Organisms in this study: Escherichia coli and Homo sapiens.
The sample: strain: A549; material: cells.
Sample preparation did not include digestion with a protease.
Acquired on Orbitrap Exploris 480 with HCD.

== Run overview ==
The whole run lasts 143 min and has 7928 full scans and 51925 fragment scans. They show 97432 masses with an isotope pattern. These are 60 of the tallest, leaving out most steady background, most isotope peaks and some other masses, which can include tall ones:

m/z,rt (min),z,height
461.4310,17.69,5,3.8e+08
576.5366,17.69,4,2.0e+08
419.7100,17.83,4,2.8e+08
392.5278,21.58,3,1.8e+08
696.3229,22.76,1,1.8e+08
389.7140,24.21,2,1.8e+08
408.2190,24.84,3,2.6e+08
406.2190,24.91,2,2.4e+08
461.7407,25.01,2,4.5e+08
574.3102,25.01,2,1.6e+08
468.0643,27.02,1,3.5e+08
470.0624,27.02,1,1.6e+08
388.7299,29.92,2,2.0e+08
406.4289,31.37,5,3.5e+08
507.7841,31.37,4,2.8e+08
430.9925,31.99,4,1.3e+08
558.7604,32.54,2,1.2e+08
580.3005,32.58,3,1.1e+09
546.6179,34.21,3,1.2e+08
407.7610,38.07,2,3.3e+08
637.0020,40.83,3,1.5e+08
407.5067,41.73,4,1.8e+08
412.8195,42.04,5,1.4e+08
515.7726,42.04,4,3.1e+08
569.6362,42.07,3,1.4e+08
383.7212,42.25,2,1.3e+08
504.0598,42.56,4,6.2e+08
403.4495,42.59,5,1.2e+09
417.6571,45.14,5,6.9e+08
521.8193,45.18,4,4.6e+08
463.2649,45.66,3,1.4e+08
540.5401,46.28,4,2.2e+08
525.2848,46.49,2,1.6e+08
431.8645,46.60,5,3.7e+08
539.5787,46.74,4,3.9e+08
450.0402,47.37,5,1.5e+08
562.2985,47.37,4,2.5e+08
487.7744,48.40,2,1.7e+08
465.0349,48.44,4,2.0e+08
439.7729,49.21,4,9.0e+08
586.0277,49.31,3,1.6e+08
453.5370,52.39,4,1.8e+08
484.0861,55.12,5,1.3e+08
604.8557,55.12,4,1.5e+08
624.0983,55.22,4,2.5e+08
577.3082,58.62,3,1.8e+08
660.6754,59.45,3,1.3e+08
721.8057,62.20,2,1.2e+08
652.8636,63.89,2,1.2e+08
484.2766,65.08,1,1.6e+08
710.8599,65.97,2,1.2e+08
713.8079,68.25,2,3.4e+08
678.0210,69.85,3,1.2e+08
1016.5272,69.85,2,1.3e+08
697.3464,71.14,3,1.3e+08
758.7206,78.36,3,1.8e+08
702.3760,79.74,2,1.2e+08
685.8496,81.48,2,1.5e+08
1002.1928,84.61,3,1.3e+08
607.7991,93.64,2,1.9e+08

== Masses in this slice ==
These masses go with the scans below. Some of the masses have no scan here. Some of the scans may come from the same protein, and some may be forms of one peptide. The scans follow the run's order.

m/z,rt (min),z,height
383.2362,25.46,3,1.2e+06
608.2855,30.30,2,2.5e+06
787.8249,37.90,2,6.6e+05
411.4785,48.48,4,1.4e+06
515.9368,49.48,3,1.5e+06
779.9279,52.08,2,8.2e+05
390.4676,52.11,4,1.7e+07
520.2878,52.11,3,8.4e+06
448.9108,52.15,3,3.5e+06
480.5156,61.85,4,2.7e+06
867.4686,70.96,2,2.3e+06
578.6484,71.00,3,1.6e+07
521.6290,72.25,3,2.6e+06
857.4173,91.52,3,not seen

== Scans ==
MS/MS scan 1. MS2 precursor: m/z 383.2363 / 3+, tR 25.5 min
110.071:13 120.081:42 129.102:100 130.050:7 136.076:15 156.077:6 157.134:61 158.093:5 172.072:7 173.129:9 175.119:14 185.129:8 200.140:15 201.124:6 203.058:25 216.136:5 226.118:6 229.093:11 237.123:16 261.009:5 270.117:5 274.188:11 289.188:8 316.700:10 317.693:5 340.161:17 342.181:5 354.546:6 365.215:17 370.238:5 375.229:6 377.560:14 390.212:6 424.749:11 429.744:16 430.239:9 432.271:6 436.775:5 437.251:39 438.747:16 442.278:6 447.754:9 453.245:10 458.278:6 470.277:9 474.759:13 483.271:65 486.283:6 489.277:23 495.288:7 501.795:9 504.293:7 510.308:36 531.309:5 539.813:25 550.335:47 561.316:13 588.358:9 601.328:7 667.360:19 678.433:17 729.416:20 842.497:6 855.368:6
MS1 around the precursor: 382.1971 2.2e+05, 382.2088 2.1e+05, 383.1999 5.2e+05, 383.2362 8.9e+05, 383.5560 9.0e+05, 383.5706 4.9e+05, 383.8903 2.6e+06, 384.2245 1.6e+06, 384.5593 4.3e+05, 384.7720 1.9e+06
Peak annotations: no assignments
First choice: unknown

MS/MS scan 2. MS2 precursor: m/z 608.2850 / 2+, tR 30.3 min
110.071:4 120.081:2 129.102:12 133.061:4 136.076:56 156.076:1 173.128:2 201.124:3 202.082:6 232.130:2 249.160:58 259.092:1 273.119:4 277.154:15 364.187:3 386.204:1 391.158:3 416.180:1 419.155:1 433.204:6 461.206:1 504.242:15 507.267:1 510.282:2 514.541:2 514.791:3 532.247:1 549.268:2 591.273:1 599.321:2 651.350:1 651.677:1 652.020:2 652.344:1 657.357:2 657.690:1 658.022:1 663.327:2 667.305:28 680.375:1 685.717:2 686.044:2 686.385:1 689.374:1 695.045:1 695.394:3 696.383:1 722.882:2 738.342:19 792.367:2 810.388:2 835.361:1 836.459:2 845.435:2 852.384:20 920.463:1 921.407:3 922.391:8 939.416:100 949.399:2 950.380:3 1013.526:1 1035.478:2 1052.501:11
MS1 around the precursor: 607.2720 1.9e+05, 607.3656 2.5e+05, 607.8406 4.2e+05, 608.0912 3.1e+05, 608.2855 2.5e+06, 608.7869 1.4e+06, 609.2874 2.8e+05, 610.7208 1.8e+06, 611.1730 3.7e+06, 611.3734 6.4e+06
Peak annotations:
imm Y 136.076
LS-CO internal 173.128
LS internal 201.124
SN internal 202.082
a2 249.160
y2-H2O 259.092
SNA internal 273.119
b2 277.154
b3 364.187
LSNA internal 386.204
y3-NH3 416.180
y3 433.204
b4-NH3 461.206
y4 504.242
b5 549.268
y5 667.305
y6 738.342
y7-NH3 835.361
y7 852.384
y8-H2O 921.407
y8-NH3 922.391
y8 939.416
y9-NH3 1035.478
y9 1052.501
First choice: YLSNAYAREE
Match probability: 99%
Lower-ranked matches: none
From: Chloride intracellular channel protein 1 (CLIC1, O00299)

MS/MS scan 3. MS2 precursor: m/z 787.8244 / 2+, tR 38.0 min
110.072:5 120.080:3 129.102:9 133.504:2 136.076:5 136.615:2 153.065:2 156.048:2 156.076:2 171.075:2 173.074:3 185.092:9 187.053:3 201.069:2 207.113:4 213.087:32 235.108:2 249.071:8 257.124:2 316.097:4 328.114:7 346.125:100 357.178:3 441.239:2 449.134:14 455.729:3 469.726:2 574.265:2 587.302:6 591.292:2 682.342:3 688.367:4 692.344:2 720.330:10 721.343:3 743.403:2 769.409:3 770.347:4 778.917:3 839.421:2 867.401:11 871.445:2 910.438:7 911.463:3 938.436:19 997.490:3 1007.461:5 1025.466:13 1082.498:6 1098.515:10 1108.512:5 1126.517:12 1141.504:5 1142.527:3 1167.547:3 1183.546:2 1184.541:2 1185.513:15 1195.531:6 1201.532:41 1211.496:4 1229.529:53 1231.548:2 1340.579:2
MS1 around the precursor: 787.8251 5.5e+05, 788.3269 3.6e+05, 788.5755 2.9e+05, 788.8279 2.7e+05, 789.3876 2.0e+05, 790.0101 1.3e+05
Peak annotations:
imm F 120.080
imm Y 136.076
CP-CO internal 173.074
PD-CO internal 185.092
CP internal 201.069
a2 207.113
PD internal 213.087
b2 235.108
y2 249.071
CPD internal 316.097
y3-H2O 328.114
y3 346.125
y4 449.134
b8²⁺ 469.726
b5-NH3 574.265
b5 591.292
b6 720.330
b7 867.401
a8 910.438
b8 938.436
b9-H2O 1007.461
b9 1025.466
a10 1098.515
b10-H2O 1108.512
b10 1126.517
a11 1201.532
b11 1229.529
First choice: AYAREEFASTCPDD
Match probability: 99%
Lower-ranked matches: none
From: Chloride intracellular channel protein 1 (CLIC1, O00299)

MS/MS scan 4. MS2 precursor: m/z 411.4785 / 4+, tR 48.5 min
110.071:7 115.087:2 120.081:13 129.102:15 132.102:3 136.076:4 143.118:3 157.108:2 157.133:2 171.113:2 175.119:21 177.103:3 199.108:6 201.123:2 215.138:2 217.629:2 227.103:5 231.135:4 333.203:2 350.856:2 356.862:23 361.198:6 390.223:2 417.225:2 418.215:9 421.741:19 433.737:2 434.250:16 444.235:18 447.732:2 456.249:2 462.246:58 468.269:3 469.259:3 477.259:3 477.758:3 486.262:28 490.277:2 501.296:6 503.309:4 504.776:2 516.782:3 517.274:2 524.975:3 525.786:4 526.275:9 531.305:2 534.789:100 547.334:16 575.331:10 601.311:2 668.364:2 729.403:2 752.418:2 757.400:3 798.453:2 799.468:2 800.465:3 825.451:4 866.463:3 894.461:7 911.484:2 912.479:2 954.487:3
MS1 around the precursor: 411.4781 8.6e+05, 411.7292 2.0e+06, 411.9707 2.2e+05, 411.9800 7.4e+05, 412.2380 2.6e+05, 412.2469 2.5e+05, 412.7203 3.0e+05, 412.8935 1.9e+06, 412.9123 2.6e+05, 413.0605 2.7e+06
Peak annotations:
imm H 110.071
imm F 120.081
y1-H2O 157.108
y1 175.119
PE-CO internal 199.108
TI internal 215.138
PE internal 227.103
a3 333.203
y9³⁺ 356.862
b3 361.198
y7²⁺ 421.741
a4 434.250
b4-H2O 444.235
b4 462.246
y4 468.269
y12³⁺ 477.259
y8²⁺ 486.262
y9-H2O²⁺ 525.786
y9-NH3²⁺ 526.275
y9²⁺ 534.789
a5 547.334
b5 575.331
PEAFR internal 601.311
y7-NH3 825.451
y8-NH3 954.487
First choice: RGFTIPEAFRGVHR
Match probability: 99%
Lower-ranked matches: none
From: Chloride intracellular channel protein 1 (CLIC1, O00299)

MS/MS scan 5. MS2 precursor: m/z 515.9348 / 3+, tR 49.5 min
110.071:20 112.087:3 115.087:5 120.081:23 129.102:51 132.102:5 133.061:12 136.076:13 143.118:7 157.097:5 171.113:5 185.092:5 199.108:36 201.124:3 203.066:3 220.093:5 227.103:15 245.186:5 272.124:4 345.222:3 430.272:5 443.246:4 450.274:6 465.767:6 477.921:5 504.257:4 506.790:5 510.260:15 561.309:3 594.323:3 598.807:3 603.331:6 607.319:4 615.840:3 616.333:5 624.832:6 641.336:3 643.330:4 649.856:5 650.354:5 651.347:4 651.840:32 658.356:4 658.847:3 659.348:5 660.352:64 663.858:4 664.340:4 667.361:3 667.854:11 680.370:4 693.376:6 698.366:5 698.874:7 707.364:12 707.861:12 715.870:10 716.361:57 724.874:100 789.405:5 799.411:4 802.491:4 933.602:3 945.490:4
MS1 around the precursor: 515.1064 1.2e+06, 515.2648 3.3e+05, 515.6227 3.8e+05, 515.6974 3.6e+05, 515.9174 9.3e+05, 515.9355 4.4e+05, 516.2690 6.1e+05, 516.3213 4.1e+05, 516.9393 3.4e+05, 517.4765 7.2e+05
Peak annotations:
imm H 110.071
imm R-NH3 112.087
imm F 120.081
GV-CO internal 129.102
y1 133.061
imm Y 136.076
GV internal 157.097
a2 199.108
LS internal 201.124
y2-NH3 203.066
y2 220.093
b2 227.103
EAFR internal 504.257
precursor-NH3³⁺ 510.260
b10-NH3²⁺ 598.807
b10²⁺ 607.319
y10²⁺ 624.832
y11-H2O²⁺ 651.347
y11-NH3²⁺ 651.840
y11²⁺ 660.352
b11²⁺ 663.858
b12-H2O²⁺ 698.366
b12-H2O²⁺ 13C 698.874
y12-H2O²⁺ 715.870
y12-NH3²⁺ 716.361
y12²⁺ 724.874
y6 789.405
y8 945.490
First choice: PEAFRGVHRYLSN
Match probability: 99%
Lower-ranked matches: none
From: Chloride intracellular channel protein 1 (CLIC1, O00299)

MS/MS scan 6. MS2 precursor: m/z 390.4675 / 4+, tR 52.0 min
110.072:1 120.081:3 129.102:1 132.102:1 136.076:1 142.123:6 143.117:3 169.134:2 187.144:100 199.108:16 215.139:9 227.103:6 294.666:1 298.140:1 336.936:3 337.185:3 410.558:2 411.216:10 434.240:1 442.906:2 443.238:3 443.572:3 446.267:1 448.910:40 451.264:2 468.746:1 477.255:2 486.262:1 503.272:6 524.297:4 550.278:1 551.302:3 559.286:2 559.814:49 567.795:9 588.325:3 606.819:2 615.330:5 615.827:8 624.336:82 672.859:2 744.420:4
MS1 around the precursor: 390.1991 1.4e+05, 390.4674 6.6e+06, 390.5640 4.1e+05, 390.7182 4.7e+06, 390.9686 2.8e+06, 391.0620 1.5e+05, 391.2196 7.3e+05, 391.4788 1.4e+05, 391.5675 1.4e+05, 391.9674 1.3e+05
Peak annotations:
imm H 110.072
imm F 120.081
y1 132.102
imm Y 136.076
a2 187.144
PE-CO internal 199.108
b2 215.139
PE internal 227.103
y4²⁺ 294.666
PEA internal 298.140
y11⁴⁺ 336.936
y11⁴⁺ 13C 337.185
y3-NH3 434.240
y11³⁺ 448.910
y3 451.264
y8²⁺ 524.297
y9-NH3²⁺ 551.302
y9²⁺ 559.814
y4 588.325
y10-H2O²⁺ 615.330
y10-NH3²⁺ 615.827
y10²⁺ 624.336
y11²⁺ 672.859
y6 744.420
First choice: TIPEAFRGVHRYL
Match probability: 99%
Lower-ranked matches: none
From: Chloride intracellular channel protein 1 (CLIC1, O00299)

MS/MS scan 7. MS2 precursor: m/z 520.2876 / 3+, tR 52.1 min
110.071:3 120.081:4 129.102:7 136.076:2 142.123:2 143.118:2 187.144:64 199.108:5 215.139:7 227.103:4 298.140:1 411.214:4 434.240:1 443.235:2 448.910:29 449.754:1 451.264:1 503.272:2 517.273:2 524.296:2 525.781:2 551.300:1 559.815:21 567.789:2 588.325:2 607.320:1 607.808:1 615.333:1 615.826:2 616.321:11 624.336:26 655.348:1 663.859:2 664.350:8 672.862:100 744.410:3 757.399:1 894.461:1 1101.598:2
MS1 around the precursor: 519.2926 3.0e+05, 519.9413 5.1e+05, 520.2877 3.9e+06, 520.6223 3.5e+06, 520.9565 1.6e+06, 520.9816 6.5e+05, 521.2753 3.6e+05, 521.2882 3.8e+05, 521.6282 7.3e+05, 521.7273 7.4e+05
Same neutral mass as scan 6, at another charge and at about the same time. Recurring here: scan 6's y3, y4, y6, y8²⁺, y9²⁺, y10²⁺, y11²⁺ and y11³⁺.
Peak annotations:
imm H 110.071
imm F 120.081
imm Y 136.076
a2 187.144
PE-CO internal 199.108
b2 215.139
PE internal 227.103
PEA internal 298.140
y3-NH3 434.240
y11³⁺ 448.910
y3 451.264
y8²⁺ 524.296
y9-NH3²⁺ 551.300
y9²⁺ 559.815
y4 588.325
y10-H2O²⁺ 615.333
y10-NH3²⁺ 615.826
y10²⁺ 624.336
y11-H2O²⁺ 663.859
y11-NH3²⁺ 664.350
y11²⁺ 672.862
y6 744.410
y9-NH3 1101.598
First choice: TIPEAFRGVHRYL
Match probability: 99%
Lower-ranked matches: none
From: Chloride intracellular channel protein 1 (CLIC1, O00299)

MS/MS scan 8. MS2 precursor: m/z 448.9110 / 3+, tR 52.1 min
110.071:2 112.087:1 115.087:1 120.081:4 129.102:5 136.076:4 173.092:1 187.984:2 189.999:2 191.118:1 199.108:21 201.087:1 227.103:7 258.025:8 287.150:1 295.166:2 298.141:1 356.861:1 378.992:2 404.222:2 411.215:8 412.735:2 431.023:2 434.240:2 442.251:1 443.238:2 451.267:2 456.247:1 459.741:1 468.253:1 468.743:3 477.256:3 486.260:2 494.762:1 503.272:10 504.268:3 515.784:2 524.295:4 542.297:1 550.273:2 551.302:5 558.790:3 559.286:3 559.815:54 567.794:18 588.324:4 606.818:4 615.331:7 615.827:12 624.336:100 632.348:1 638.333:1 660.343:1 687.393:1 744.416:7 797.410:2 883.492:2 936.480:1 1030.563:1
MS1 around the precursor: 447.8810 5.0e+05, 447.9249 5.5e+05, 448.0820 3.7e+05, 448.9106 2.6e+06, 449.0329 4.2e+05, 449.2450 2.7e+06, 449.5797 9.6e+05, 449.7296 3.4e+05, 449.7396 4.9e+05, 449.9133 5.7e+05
Against scan 5, this peptide measures about 201.07 Da lighter. Shared peaks include that scan's b2. Shifted by that mass, divided by the ion's charge: scan 5's y6 to 588.324 (y4 here), y8 to 744.416 (y6 here), y10²⁺ to 524.295 (y8²⁺ here), y11²⁺ to 559.815 (y9²⁺ here), y12²⁺ to 624.336 (y10²⁺ here).
Peak annotations:
imm H 110.071
imm R-NH3 112.087
imm F 120.081
imm Y 136.076
EA-CO internal 173.092
a2 199.108
EA internal 201.087
b2 227.103
y2 295.166
b3 298.141
y3-NH3 434.240
y7-NH3²⁺ 442.251
precursor-NH3³⁺ 443.238
y3 451.267
y8-NH3²⁺ 515.784
y8²⁺ 524.295
y9-NH3²⁺ 551.302
y9²⁺ 559.815
y4 588.324
y10-H2O²⁺ 615.331
y10-NH3²⁺ 615.827
y10²⁺ 624.336
y5 687.393
y6 744.416
y7-NH3 883.492
y8-NH3 1030.563
First choice: PEAFRGVHRYL
Match probability: 99%
Lower-ranked matches: none
From: Chloride intracellular channel protein 1 (CLIC1, O00299)

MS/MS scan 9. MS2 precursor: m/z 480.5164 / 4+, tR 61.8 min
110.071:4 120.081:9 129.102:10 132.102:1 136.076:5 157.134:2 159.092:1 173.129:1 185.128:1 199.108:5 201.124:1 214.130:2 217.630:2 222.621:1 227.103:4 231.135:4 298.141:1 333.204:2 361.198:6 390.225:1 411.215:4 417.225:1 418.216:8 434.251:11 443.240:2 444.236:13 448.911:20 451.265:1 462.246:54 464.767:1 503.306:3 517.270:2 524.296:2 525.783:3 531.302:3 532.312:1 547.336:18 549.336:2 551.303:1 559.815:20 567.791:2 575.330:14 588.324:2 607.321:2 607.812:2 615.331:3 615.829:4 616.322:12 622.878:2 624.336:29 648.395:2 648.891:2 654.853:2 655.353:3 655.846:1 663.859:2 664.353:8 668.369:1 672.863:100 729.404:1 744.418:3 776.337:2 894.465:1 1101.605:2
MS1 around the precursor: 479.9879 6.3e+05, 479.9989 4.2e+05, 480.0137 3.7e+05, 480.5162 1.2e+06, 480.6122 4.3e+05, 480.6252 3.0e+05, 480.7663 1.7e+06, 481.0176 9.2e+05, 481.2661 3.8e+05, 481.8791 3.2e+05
Against scan 4, this peptide measures about 276.15 Da heavier. The peaks in common include scan 4's b3, b4 and b5. Shifted by that mass, divided by the ion's charge: scan 4's y1 to 451.265 (y3 here), y4 to 744.418 (y6 here), y7²⁺ to 559.815 (y9²⁺ here), y8²⁺ to 624.336 (y10²⁺ here), y9²⁺ to 672.863 (y11²⁺ here).
Peak annotations:
imm H 110.071
imm F 120.081
y1 132.102
imm Y 136.076
PE-CO internal 199.108
b2 214.130
b4-H2O²⁺ 222.621
PE internal 227.103
PEA internal 298.141
a3 333.204
b3 361.198
a4 434.251
b4-H2O 444.236
y11³⁺ 448.911
y3 451.265
b4 462.246
y8²⁺ 524.296
a5 547.336
y9-NH3²⁺ 551.303
y9²⁺ 559.815
b5 575.330
y4 588.324
y10-H2O²⁺ 615.331
y10-NH3²⁺ 615.829
y10²⁺ 624.336
b6-NH3 655.353
y11-H2O²⁺ 663.859
y11-NH3²⁺ 664.353
y11²⁺ 672.863
y12²⁺ 729.404
y6 744.418
y9-NH3 1101.605
First choice: RGFTIPEAFRGVHRYL
Match probability: 99%
Lower-ranked matches: none
From: Chloride intracellular channel protein 1 (CLIC1, O00299)

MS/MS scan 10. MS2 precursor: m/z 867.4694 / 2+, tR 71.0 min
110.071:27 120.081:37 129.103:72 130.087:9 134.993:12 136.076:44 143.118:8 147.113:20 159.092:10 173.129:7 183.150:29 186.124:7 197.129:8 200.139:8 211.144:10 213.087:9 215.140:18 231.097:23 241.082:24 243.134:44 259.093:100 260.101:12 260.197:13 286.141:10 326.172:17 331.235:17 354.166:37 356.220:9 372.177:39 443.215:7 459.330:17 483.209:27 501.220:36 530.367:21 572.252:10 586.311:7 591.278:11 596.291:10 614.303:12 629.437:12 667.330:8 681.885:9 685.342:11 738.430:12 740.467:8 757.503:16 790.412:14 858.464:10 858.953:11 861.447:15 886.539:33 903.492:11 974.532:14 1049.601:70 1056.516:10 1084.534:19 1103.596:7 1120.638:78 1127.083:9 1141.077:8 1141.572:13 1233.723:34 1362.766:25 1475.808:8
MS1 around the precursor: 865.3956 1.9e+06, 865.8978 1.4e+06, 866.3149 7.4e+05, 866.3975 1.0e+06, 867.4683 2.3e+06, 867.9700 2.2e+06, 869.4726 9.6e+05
Peak annotations:
y1-H2O 129.103
y1-NH3 130.087
imm Y 136.076
y1 147.113
AK internal 200.139
EI-CO internal 215.140
a2 231.097
b2-H2O 241.082
EI internal 243.134
b2 259.093
y2 260.197
y3 331.235
b3-H2O 354.166
IEL internal 356.220
b3 372.177
y4 459.330
b4-H2O 483.209
b4 501.220
y5 530.367
a5 586.311
b5-H2O 596.291
b5 614.303
y6 629.437
b6-H2O 667.330
y12²⁺ 681.885
b6 685.342
y13²⁺ 738.430
y7-NH3 740.467
precursor-H2O²⁺ 858.464
precursor-NH3²⁺ 858.953
y8 886.539
y9 1049.601
y10 1120.638
y11 1233.723
y12 1362.766
First choice: EEIELAYEQVAKALK
Match probability: 99%
Lower-ranked matches: none
From: Chloride intracellular channel protein 1 (CLIC1, O00299)

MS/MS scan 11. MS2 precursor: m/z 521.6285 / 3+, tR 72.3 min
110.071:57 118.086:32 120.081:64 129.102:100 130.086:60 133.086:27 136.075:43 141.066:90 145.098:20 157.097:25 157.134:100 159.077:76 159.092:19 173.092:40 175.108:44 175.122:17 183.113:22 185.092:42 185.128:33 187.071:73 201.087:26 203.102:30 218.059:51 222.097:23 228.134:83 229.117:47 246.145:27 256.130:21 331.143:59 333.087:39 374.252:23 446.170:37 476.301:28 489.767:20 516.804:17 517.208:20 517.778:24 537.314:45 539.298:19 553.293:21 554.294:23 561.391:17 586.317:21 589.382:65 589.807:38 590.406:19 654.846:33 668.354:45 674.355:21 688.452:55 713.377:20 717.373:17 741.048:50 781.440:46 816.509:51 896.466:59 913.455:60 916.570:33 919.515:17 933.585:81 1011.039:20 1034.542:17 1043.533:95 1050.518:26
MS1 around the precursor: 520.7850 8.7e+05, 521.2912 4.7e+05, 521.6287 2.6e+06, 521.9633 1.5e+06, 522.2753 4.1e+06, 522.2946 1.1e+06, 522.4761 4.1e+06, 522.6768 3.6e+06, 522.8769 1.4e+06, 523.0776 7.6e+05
Peak annotations:
imm H 110.071
y1 118.086
a2 159.077
b2 187.071
y2-H2O 228.134
y2-NH3 229.117
y2 246.145
b5 517.208
b10²⁺ 553.293
y8 933.585
First choice: ADCNLLPKLHIVQV
Match probability: 90%
Lower-ranked matches: none
From: Chloride intracellular channel protein 1 (CLIC1, O00299)
Another precursor seems to contribute: TTAIAEAWARLDHKFDLMYAKR (5+), giving b2 203.102, y3 374.252, y4 537.314, y5 668.354, y6 781.440, y7 896.466, y8 1043.533

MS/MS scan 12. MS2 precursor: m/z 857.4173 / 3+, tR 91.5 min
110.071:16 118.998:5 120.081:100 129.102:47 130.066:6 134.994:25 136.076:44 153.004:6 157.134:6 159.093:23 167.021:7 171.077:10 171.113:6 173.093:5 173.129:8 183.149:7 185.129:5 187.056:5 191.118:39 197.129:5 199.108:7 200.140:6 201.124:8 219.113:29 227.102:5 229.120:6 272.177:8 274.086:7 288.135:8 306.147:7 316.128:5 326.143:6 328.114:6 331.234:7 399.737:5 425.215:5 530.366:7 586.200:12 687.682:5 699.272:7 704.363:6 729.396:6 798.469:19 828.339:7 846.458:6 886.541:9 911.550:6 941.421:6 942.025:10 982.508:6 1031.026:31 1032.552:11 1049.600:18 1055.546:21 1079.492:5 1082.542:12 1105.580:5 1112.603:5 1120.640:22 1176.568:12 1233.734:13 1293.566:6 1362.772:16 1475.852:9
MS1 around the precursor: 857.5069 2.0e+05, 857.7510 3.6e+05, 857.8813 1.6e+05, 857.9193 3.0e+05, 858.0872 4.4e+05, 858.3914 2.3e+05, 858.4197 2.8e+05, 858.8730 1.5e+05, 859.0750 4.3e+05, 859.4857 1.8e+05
Relative to scan 10, the neutral mass is about 836.31 Da heavier. The peaks in common include scan 10's y3, y5, y8, y9, y10, y11 and y12.
Peak annotations:
imm F 120.081
y1-H2O 129.102
imm Y 136.076
LA-CO internal 157.134
VA internal 171.113
LA internal 185.129
a2 191.118
AK internal 200.140
b2 219.113
b3-H2O 288.135
b3 306.147
PDD internal 328.114
y3 331.234
y5 530.366
PDDEE internal 586.200
y8 886.541
y17²⁺ 982.508
y18²⁺ 1031.026
y9 1049.600
y19²⁺ 1082.542
y10 1120.640
y21²⁺ 1176.568
y11 1233.734
y12 1362.772
y13 1475.852
First choice: FASTCPDDEEIELAYEQVAKALK
Match probability: 99%
Lower-ranked matches: none
From: Chloride intracellular channel protein 1 (CLIC1, O00299)

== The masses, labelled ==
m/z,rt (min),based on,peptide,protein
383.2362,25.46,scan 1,unlabelled,-
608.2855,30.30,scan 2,YLSNAYAREE,CLIC1
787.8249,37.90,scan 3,AYAREEFASTCPDD,CLIC1
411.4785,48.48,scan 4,RGFTIPEAFRGVHR,CLIC1
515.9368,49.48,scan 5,PEAFRGVHRYLSN,CLIC1
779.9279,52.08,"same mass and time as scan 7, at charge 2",TIPEAFRGVHRYL,CLIC1
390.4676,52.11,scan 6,TIPEAFRGVHRYL,CLIC1
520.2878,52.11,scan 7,TIPEAFRGVHRYL,CLIC1
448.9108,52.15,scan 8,PEAFRGVHRYL,CLIC1
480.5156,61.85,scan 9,RGFTIPEAFRGVHRYL,CLIC1
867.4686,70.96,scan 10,EEIELAYEQVAKALK,CLIC1
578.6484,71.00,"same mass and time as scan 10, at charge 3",EEIELAYEQVAKALK,CLIC1
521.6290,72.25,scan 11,ADCNLLPKLHIVQV,CLIC1
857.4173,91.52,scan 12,FASTCPDDEEIELAYEQVAKALK,CLIC1

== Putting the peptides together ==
- Scans 2, 3, 4, 5, 6, 7, 8, 9, 10, 11 and 12: 10 peptides of Chloride intracellular channel protein 1 (CLIC1, O00299). These scans cover residues 176-189 and 195-241 of its 241 residues.